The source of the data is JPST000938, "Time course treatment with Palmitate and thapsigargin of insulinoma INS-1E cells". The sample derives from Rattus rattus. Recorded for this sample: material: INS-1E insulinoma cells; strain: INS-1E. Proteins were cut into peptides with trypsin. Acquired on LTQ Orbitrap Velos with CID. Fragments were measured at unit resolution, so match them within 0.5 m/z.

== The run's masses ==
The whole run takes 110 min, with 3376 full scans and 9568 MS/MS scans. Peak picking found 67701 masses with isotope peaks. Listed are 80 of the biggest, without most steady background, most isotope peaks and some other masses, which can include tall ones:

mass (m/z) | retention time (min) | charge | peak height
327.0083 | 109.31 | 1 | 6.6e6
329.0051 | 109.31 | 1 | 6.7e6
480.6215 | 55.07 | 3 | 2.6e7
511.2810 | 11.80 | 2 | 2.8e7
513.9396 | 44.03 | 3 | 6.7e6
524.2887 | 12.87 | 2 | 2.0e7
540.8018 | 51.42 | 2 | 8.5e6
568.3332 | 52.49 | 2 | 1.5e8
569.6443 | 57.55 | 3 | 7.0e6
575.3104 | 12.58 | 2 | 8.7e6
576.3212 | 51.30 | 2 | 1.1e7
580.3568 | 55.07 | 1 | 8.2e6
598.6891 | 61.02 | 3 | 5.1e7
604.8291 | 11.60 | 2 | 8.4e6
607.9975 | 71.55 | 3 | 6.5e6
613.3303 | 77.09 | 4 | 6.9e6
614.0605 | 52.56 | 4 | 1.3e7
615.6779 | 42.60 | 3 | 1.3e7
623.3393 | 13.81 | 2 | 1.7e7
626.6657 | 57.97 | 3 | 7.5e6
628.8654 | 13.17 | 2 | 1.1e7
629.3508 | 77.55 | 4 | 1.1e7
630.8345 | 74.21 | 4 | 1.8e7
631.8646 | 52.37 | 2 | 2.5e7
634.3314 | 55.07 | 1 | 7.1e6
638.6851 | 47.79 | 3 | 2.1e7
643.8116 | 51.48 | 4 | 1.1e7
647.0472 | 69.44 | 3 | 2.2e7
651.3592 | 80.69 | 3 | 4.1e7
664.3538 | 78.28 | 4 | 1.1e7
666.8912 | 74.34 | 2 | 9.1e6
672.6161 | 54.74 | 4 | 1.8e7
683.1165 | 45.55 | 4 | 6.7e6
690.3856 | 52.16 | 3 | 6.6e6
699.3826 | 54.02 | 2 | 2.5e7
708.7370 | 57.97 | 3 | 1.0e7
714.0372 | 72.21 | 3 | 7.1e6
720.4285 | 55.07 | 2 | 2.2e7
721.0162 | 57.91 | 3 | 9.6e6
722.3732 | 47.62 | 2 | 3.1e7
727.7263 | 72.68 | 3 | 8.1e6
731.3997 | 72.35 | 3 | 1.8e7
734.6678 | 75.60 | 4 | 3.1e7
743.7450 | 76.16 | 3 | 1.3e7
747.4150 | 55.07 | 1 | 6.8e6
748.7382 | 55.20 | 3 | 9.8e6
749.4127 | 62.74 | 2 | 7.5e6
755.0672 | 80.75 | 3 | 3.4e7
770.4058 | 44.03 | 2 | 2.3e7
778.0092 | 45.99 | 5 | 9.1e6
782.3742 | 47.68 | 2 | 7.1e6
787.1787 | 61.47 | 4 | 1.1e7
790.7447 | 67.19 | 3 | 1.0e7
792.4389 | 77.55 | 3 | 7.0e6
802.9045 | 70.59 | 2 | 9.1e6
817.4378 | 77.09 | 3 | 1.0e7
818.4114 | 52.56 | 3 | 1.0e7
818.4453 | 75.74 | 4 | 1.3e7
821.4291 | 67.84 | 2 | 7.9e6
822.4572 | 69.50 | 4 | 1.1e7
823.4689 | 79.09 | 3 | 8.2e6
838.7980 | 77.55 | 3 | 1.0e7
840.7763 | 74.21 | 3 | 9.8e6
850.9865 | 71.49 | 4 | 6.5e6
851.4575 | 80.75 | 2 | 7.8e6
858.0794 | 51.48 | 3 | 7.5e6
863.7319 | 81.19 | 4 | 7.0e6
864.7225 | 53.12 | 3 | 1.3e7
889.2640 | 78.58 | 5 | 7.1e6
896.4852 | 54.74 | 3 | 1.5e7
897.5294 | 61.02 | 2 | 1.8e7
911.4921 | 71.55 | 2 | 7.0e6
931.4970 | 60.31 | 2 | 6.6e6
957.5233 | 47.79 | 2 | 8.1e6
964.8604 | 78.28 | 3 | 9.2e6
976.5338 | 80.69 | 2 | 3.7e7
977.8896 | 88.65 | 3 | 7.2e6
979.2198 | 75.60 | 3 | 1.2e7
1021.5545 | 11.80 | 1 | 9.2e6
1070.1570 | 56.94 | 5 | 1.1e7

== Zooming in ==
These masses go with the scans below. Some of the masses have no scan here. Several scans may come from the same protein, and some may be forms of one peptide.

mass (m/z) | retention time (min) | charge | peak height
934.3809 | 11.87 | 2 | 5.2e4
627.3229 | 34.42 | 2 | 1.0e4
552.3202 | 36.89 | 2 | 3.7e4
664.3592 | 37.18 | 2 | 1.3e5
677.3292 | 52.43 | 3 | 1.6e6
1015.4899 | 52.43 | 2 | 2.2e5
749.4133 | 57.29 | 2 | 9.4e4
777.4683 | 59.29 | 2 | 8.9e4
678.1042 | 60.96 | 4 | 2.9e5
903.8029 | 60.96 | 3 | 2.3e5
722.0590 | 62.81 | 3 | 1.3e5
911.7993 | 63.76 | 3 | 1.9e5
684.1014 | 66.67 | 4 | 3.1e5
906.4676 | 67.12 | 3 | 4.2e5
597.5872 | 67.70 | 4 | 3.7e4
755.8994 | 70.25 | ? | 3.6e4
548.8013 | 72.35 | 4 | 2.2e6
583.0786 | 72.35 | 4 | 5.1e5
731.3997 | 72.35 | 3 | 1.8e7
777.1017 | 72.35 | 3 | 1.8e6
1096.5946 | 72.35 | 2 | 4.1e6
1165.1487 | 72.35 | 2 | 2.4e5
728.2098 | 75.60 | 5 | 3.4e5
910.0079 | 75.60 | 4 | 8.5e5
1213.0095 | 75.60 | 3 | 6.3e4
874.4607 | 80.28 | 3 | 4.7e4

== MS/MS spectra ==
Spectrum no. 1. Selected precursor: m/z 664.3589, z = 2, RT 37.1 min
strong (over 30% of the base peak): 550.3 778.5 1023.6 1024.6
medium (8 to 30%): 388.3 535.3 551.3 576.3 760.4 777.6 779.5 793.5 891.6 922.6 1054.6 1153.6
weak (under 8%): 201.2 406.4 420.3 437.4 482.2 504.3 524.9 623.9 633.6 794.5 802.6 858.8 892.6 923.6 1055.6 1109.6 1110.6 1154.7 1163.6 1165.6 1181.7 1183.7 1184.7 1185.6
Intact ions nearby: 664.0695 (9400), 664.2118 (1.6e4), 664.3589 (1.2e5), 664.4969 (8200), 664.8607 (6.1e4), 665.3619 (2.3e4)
Putative peptide: [iTRAQ8plex]-TEQDLYVR
How sure: 0.99
Peaks accounted for: 388.3 is y6-H2O²⁺; 406.4 is b1; 420.3 is y3-NH3; 437.4 is y3; 535.3 is b2; 550.3 is y4; 551.3 is y4+i; 760.4 is b4-H2O; 778.5 is b4; 779.5 is b4+i; 793.5 is y6; 794.5 is y6+i; 891.6 is b5; 892.6 is b5+i; 922.6 is y7; 923.6 is y7+i; 1054.6 is b6; 1055.6 is b6+i; 1153.6 is b7; 1154.7 is b7+i

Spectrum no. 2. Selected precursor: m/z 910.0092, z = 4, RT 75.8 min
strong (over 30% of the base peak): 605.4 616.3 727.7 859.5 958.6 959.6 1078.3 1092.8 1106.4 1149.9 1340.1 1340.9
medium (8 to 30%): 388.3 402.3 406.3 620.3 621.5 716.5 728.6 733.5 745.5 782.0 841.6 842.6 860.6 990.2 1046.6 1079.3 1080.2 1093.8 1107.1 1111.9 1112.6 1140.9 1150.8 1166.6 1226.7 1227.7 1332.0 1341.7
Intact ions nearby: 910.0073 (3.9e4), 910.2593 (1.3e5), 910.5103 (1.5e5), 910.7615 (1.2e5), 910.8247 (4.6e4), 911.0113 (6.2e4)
Putative peptide: [iTRAQ8plex]-TPLENVPGNLSPIK[iTRAQ8plex]DPDRLLQDVDINR
How sure: 0.99
Peaks accounted for: 402.3 is y3; 406.3 is b1; 616.3 is y5; 727.7 is y12²⁺; 745.5 is b4; 841.6 is b5-H2O or y7-H2O; 859.5 is b5 or y7; 958.6 is b6; 1078.3 is y26³⁺; 1092.8 is b15²⁺; 1106.4 is y16²⁺; 1112.6 is b8; 1140.9 is y17-H2O²⁺ or b16²⁺; 1149.9 is y17²⁺; 1226.7 is b9; 1227.7 is b9+i; 1340.1 is y21²⁺

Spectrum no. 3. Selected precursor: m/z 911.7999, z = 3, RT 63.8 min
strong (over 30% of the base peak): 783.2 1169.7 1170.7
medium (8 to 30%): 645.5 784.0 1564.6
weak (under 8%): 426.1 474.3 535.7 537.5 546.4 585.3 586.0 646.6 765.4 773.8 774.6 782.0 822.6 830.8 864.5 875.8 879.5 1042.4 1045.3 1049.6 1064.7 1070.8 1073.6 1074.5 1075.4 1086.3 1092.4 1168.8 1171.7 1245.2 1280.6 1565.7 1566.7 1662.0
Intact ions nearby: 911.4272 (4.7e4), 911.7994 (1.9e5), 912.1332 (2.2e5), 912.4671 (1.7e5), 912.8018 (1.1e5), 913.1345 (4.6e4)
Putative peptide: [iTRAQ8plex]-GAIVPAQEVPPPTVPM[Oxidation]DYSW[Dioxidation]AR
How sure: 0.35
Competing matches: something else, probability 0.65
Peaks accounted for: 537.5 is y8²⁺; 546.4 is b3; 645.5 is b4; 646.6 is b4+i; 773.8 is y13-H2O²⁺; 783.2 is y13²⁺; 879.5 is b15²⁺; 1070.8 is b8; 1073.6 is y8; 1092.4 is b18²⁺; 1169.7 is b9; 1170.7 is b9+i; 1564.6 is y13; 1565.7 is y13+i

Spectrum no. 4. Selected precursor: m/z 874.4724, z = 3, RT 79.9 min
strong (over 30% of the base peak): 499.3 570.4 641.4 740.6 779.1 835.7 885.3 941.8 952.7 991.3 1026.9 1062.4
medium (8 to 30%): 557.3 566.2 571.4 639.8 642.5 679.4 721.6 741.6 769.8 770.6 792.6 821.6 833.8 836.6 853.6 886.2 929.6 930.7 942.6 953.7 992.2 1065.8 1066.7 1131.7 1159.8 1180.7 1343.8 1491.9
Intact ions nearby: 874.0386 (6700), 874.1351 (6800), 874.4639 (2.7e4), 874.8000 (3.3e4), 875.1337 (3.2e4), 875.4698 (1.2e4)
Putative peptide: [iTRAQ8plex]-TGSEIHSDFYDIVLVAAPLNR
How sure: 0.90
Peaks accounted for: 499.3 is y4; 570.4 is y5; 571.4 is y5+i; 641.4 is y6; 642.5 is y6+i; 679.4 is b4; 721.6 is b10²⁺; 740.6 is y7; 741.6 is y7+i; 779.1 is b11²⁺; 792.6 is b5; 835.7 is b12²⁺; 853.6 is y8; 885.3 is b13²⁺; 929.6 is b6; 930.7 is b6+i; 941.8 is b14²⁺; 952.7 is y9; 953.7 is y9+i; 991.3 is b15²⁺; 1026.9 is b16²⁺; 1062.4 is b17²⁺; 1065.8 is y10; 1066.7 is y10+i; 1131.7 is b8; 1180.7 is y11; 1343.8 is y12

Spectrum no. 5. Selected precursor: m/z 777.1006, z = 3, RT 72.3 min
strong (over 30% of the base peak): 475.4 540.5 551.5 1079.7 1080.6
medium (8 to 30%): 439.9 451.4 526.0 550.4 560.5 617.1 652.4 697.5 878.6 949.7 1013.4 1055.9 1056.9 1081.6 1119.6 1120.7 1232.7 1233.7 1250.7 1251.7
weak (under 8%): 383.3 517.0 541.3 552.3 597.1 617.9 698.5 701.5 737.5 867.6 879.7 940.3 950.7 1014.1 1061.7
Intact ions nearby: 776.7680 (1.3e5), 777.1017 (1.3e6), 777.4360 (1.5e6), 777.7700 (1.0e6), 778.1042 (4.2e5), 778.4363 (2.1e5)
Putative peptide: [iTRAQ8plex]-EM[Oxidation]ALLATSLPDGIM[Oxidation]VK[iTRAQ8plex]
How sure: 0.99
Peaks accounted for: 383.3 is b4²⁺; 439.9 is b5²⁺; 451.4 is y1; 475.4 is b6²⁺; 526.0 is b7²⁺; 540.5 is y7²⁺; 550.4 is y2; 560.5 is b8-H2O²⁺; 597.1 is y8²⁺; 617.1 is b9-H2O²⁺; 652.4 is b3; 697.5 is y3; 698.5 is y3+i; 737.5 is a4; 867.6 is y5; 878.6 is b5; 879.7 is b5+i; 949.7 is b6; 950.7 is b6+i; 1061.7 is y7-H2O; 1079.7 is y7; 1080.6 is y7+i; 1119.6 is b8-H2O; 1120.7 is b8-H2O+i; 1232.7 is b9-H2O; 1233.7 is b9-H2O+i; 1250.7 is b9; 1251.7 is b9+i

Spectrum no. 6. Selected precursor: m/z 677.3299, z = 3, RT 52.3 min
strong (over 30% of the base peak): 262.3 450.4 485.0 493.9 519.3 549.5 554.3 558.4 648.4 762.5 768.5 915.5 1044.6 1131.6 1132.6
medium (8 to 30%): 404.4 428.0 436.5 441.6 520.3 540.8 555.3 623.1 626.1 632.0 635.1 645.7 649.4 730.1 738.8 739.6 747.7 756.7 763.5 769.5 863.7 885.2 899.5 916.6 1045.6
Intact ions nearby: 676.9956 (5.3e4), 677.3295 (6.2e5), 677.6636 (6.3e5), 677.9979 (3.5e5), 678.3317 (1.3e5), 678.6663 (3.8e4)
Putative peptide: [iTRAQ8plex]-VDENHSEFTLYESR
How sure: 0.99
Peaks accounted for: 262.3 is y2; 404.4 is b1; 450.4 is b5²⁺; 493.9 is b6²⁺; 519.3 is b2; 520.3 is b2+i; 549.5 is b7-H2O²⁺; 554.3 is y4; 555.3 is y4+i; 558.4 is b7²⁺; 623.1 is b8-H2O²⁺; 632.0 is b8²⁺; 635.1 is y10²⁺; 648.4 is b3; 730.1 is b10-H2O²⁺; 738.8 is b10²⁺; 756.7 is y12²⁺; 762.5 is b4; 763.5 is b4+i; 768.5 is y6; 769.5 is y6+i; 885.2 is b12²⁺; 899.5 is b5; 915.5 is y7; 916.6 is y7+i; 1044.6 is y8; 1045.6 is y8+i; 1131.6 is y9; 1132.6 is y9+i

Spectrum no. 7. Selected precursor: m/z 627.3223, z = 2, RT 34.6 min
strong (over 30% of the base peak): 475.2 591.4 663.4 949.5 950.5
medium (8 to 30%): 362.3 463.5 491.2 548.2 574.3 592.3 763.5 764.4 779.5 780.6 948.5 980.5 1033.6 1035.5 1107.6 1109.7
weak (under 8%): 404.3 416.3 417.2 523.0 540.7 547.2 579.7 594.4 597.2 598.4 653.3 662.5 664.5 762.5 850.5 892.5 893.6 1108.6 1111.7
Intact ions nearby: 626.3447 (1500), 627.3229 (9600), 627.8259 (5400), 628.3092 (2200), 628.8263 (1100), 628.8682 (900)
Putative peptide: [iTRAQ8plex]-GEGDVW[Dioxidation]VR
How sure: 0.85
Competing matches: something else, probability 0.15
Peaks accounted for: 362.3 is b1; 491.2 is b2; 574.3 is y4-NH3; 591.4 is y4; 592.3 is y4+i; 663.4 is b4; 664.5 is b4+i; 762.5 is b5; 763.5 is y6; 764.4 is y6+i; 892.5 is y7; 980.5 is b6

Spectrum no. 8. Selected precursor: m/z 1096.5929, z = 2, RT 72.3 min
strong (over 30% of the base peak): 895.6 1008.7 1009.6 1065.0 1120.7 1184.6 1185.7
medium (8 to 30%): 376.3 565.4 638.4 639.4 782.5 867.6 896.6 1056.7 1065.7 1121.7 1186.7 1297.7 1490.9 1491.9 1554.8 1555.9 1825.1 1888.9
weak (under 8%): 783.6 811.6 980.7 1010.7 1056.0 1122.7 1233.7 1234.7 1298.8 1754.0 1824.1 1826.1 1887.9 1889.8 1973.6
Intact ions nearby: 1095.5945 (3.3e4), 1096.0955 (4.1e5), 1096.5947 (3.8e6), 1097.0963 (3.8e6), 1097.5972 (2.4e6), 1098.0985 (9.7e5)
Putative peptide: [iTRAQ8plex]-AFDSGIIPM[Oxidation]EFVNK[iTRAQ8plex]
How sure: 0.99
Peaks accounted for: 376.3 is b1; 565.4 is y2; 638.4 is b3; 639.4 is b3+i; 782.5 is b5; 783.6 is b5+i; 811.6 is y4; 867.6 is a6; 895.6 is b6; 896.6 is b6+i; 980.7 is a7; 1008.7 is b7; 1009.6 is b7+i; 1184.6 is y7; 1185.7 is y7+i; 1297.7 is y8; 1298.8 is y8+i; 1554.8 is y11; 1555.9 is y11+i

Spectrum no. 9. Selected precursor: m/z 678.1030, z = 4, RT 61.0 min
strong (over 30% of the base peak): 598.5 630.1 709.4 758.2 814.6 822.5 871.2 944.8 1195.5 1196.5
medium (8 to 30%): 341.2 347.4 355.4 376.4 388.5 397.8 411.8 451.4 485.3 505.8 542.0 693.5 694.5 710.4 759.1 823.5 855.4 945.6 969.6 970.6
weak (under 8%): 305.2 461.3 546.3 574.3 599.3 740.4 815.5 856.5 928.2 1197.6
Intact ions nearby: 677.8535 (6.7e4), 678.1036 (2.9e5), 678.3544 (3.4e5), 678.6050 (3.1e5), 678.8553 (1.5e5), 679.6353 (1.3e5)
Putative peptide: [iTRAQ8plex]-AM[Oxidation]EGIFIK[iTRAQ8plex]PGADPSTGHDEL
How sure: 0.90
Peaks accounted for: 355.4 is b4²⁺; 376.4 is b1; 411.8 is b5²⁺; 485.3 is b6²⁺; 542.0 is b7²⁺; 598.5 is y12²⁺; 630.1 is y15³⁺; 709.4 is b4; 710.4 is b4+i; 740.4 is y7-H2O; 758.2 is b8²⁺ or y7; 814.6 is y13²⁺; 822.5 is b5; 823.5 is b5+i; 855.4 is y8; 856.5 is y8+i; 871.2 is y14²⁺; 928.2 is b12²⁺; 944.8 is y15²⁺; 969.6 is b6; 1195.5 is y12; 1196.5 is y12+i

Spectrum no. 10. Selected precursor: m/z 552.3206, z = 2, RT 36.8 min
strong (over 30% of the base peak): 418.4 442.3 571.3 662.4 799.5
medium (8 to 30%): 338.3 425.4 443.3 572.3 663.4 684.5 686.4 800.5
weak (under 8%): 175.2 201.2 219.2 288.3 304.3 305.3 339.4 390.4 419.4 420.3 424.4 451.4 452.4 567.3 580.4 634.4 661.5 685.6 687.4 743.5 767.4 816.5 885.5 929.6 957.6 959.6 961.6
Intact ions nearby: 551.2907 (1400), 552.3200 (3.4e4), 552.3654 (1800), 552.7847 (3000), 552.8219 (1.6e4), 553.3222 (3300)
Putative peptide: [iTRAQ8plex]-IDEPGLR
How sure: 0.75
Competing matches: something else, probability 0.25
Peaks accounted for: 175.2 is y1; 288.3 is y2; 390.4 is a1; 418.4 is b1; 419.4 is b1+i; 424.4 is y4-H2O; 425.4 is y4-NH3; 442.3 is y4; 443.3 is y4+i; 571.3 is y5; 572.3 is y5+i; 634.4 is a3; 662.4 is b3; 663.4 is b3+i; 686.4 is y6; 687.4 is y6+i; 816.5 is b5; 929.6 is b6

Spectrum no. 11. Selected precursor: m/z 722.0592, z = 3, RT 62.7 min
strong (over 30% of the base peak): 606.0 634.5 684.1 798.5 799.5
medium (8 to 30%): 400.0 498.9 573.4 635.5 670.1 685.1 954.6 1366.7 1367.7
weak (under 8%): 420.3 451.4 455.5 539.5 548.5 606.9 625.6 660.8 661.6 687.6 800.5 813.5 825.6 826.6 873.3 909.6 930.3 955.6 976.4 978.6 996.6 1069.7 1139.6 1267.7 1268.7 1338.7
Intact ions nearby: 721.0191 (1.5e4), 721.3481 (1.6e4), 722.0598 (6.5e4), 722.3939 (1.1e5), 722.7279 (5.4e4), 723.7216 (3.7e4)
Putative peptide: [iTRAQ8plex]-DRAYVSVDGVPQGILDR
How sure: 0.99
Peaks accounted for: 400.0 is y7²⁺; 420.3 is b1; 455.5 is b5²⁺; 498.9 is b6²⁺; 573.4 is y5; 606.0 is b8²⁺; 634.5 is b9²⁺; 684.1 is b10²⁺; 798.5 is y7; 799.5 is y7+i; 909.6 is b5; 954.6 is y9; 955.6 is y9+i; 978.6 is b6-H2O; 996.6 is b6; 1069.7 is y10; 1267.7 is b9; 1268.7 is b9+i; 1366.7 is b10; 1367.7 is b10+i

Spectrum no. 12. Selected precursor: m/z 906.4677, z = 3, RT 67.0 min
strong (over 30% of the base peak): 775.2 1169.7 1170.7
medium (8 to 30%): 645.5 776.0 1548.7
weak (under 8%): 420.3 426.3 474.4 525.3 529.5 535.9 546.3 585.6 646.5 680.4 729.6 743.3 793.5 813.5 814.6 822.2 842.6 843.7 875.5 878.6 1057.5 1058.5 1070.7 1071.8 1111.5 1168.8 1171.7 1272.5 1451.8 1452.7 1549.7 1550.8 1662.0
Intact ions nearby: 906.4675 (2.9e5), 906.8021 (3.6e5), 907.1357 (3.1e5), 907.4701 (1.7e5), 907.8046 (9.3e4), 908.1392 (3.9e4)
Putative peptide: [iTRAQ8plex]-GAIVPAQEVPPPTVPM[Oxidation]DYSW[Oxidation]AR
How sure: 0.25
Competing matches: [iTRAQ8plex]-GAIVPAQEVPPPTVP[Oxidation]M[Oxidation]DYSWAR, probability 0.10; something else, probability 0.65
Positional isomers that this scan does not fully resolve.
Peaks accounted for under the best match: 535.9 is b8²⁺; 585.6 is b9²⁺; 645.5 is b4; 646.5 is b4+i; 680.4 is y5-H2O; 775.2 is y13²⁺; 1057.5 is y8; 1058.5 is y8+i; 1070.7 is b8; 1071.8 is b8+i; 1169.7 is b9; 1170.7 is b9+i; 1451.8 is y12; 1452.7 is y12+i; 1548.7 is y13; 1549.7 is y13+i

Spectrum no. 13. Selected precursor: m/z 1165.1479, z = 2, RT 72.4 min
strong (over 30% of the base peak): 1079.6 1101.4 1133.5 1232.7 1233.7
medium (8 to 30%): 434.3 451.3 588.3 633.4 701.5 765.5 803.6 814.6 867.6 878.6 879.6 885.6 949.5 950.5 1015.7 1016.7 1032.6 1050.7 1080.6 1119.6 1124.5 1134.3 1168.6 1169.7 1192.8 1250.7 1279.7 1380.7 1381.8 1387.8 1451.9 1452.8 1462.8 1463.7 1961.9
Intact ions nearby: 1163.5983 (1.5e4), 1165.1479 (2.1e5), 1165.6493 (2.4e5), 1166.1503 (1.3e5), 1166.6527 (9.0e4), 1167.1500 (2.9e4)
Same neutral mass as scan 5, in a different charge state and at about the same time. Recurring here: that scan's b5, b6, b9, y1, y5 and y7.
Putative peptide: [iTRAQ8plex]-EM[Oxidation]ALLATSLPDGIM[Oxidation]VK[iTRAQ8plex]
How sure: 0.99
Peaks accounted for: 434.3 is b1; 451.3 is y1; 765.5 is b4; 867.6 is y5; 878.6 is b5; 879.6 is b5+i; 949.5 is b6; 950.5 is b6+i; 1032.6 is b7-H2O; 1050.7 is b7; 1079.6 is y7; 1080.6 is y7+i; 1119.6 is b8-H2O; 1192.8 is y8; 1232.7 is b9-H2O; 1233.7 is b9-H2O+i; 1250.7 is b9; 1279.7 is y9; 1380.7 is y10; 1381.8 is y10+i; 1451.9 is y11; 1452.8 is y11+i; 1462.8 is b11; 1463.7 is b11+i

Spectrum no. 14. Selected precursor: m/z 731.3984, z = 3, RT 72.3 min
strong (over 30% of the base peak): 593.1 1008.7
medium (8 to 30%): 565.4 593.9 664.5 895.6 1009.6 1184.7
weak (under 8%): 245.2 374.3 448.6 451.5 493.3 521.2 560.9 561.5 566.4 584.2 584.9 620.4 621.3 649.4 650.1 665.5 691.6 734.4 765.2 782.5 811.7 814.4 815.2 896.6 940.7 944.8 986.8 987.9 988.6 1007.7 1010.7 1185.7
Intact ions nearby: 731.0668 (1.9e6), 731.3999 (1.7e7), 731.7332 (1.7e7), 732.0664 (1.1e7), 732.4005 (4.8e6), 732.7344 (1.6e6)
The same neutral mass as scan 8, at another charge and at about the same time. The peaks in common include scan 8's b5, b6, b7, y2, y4 and y7.
Putative peptide: [iTRAQ8plex]-AFDSGIIPM[Oxidation]EFVNK[iTRAQ8plex]
How sure: 0.99
Peaks accounted for: 451.5 is y1; 565.4 is y2; 566.4 is y2+i; 593.1 is y7²⁺; 620.4 is b3-H2O; 621.3 is b3-H2O+i; 649.4 is y8²⁺; 664.5 is y3; 665.5 is y3+i; 765.2 is b11²⁺; 782.5 is b5; 811.7 is y4; 895.6 is b6; 896.6 is b6+i; 940.7 is y5; 1008.7 is b7; 1009.6 is b7+i; 1184.7 is y7; 1185.7 is y7+i

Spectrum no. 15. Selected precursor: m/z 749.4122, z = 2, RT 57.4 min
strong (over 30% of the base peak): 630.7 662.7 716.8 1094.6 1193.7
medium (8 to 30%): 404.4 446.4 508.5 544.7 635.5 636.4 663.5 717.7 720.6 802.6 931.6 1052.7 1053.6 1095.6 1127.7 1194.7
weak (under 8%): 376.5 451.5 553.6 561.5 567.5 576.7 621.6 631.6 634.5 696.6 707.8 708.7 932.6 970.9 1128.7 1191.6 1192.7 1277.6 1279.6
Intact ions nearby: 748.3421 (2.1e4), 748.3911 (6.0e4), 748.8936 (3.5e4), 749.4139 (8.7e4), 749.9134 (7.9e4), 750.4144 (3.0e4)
Putative peptide: [iTRAQ8plex]-VYEQLDVTAR
How sure: 0.99
Peaks accounted for: 376.5 is a1; 404.4 is b1; 446.4 is y4; 561.5 is y5; 567.5 is b2; 696.6 is b3; 802.6 is y7; 931.6 is y8; 932.6 is y8+i; 1052.7 is b6; 1053.6 is b6+i; 1094.6 is y9; 1095.6 is y9+i

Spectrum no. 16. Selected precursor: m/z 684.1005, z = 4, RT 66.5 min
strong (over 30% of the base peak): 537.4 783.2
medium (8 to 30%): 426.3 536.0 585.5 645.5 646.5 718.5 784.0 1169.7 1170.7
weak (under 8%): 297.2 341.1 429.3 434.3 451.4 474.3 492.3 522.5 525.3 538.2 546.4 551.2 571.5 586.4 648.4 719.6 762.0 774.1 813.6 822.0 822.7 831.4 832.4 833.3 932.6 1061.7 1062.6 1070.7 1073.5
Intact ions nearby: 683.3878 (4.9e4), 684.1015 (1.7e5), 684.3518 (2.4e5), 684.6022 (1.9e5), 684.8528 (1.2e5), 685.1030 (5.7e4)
Putative peptide: [iTRAQ8plex]-GAIVPAQEVPPPTVPM[Oxidation]DYSW[Dioxidation]AR
How sure: 0.35
Competing matches: something else, probability 0.65
Peaks accounted for: 536.0 is b8²⁺; 537.4 is y8²⁺; 546.4 is b3; 551.2 is y4; 585.5 is b9²⁺; 645.5 is b4; 646.5 is b4+i; 783.2 is y13²⁺; 813.6 is b6; 822.0 is b14-H2O²⁺; 1070.7 is b8; 1073.5 is y8; 1169.7 is b9; 1170.7 is b9+i

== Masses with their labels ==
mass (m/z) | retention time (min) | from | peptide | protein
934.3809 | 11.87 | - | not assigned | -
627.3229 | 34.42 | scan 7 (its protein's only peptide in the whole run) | [iTRAQ8plex]-GEGDVW[Dioxidation]VR | Smad4 (rests on one peptide)
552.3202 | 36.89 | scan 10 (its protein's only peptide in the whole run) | [iTRAQ8plex]-IDEPGLR (uncertain) | Pepd, if the peptide is right (rests on one peptide)
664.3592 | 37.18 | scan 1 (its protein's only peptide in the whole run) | [iTRAQ8plex]-TEQDLYVR | Ebf4 (rests on one peptide)
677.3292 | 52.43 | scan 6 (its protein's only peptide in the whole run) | [iTRAQ8plex]-VDENHSEFTLYESR | Arid1a (rests on one peptide)
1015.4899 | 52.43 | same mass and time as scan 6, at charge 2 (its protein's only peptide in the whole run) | [iTRAQ8plex]-VDENHSEFTLYESR | Arid1a (rests on one peptide)
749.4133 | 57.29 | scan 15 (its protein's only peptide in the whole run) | [iTRAQ8plex]-VYEQLDVTAR | Cdr2 (rests on one peptide)
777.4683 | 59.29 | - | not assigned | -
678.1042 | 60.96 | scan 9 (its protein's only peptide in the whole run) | [iTRAQ8plex]-AM[Oxidation]EGIFIK[iTRAQ8plex]PGADPSTGHDEL | Sdf2l1 (rests on one peptide)
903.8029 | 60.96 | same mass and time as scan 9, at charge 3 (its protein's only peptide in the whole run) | [iTRAQ8plex]-AM[Oxidation]EGIFIK[iTRAQ8plex]PGADPSTGHDEL | Sdf2l1 (rests on one peptide)
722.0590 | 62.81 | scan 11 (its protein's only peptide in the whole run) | [iTRAQ8plex]-DRAYVSVDGVPQGILDR | Glb1 (rests on one peptide)
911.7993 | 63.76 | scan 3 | [iTRAQ8plex]-GAIVPAQEVPPPTVPM[Oxidation]DYSW[Dioxidation]AR (only a guess) | Acly, if the peptide is right
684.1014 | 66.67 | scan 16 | [iTRAQ8plex]-GAIVPAQEVPPPTVPM[Oxidation]DYSW[Dioxidation]AR (only a guess) | Acly, if the peptide is right
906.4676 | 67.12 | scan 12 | [iTRAQ8plex]-GAIVPAQEVPPPTVPM[Oxidation]DYSW[Oxidation]AR (only a guess) | Acly, if the peptide is right
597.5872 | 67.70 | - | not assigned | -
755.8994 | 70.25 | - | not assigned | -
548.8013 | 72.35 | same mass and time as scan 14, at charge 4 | [iTRAQ8plex]-AFDSGIIPM[Oxidation]EFVNK[iTRAQ8plex] | Acly
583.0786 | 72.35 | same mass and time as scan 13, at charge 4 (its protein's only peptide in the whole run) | [iTRAQ8plex]-EM[Oxidation]ALLATSLPDGIM[Oxidation]VK[iTRAQ8plex] | Ube2o (rests on one peptide)
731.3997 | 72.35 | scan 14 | [iTRAQ8plex]-AFDSGIIPM[Oxidation]EFVNK[iTRAQ8plex] | Acly
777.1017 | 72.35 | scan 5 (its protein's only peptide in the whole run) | [iTRAQ8plex]-EM[Oxidation]ALLATSLPDGIM[Oxidation]VK[iTRAQ8plex] | Ube2o (rests on one peptide)
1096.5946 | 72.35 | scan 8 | [iTRAQ8plex]-AFDSGIIPM[Oxidation]EFVNK[iTRAQ8plex] | Acly
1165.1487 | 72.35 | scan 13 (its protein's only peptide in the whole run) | [iTRAQ8plex]-EM[Oxidation]ALLATSLPDGIM[Oxidation]VK[iTRAQ8plex] | Ube2o (rests on one peptide)
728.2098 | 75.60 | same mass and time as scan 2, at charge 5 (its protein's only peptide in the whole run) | [iTRAQ8plex]-TPLENVPGNLSPIK[iTRAQ8plex]DPDRLLQDVDINR | Nbea (rests on one peptide)
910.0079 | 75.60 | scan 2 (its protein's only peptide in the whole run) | [iTRAQ8plex]-TPLENVPGNLSPIK[iTRAQ8plex]DPDRLLQDVDINR | Nbea (rests on one peptide)
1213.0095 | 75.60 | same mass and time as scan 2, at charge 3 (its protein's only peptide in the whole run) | [iTRAQ8plex]-TPLENVPGNLSPIK[iTRAQ8plex]DPDRLLQDVDINR | Nbea (rests on one peptide)
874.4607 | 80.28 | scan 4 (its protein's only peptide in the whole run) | [iTRAQ8plex]-TGSEIHSDFYDIVLVAAPLNR | Pcyox1 (rests on one peptide)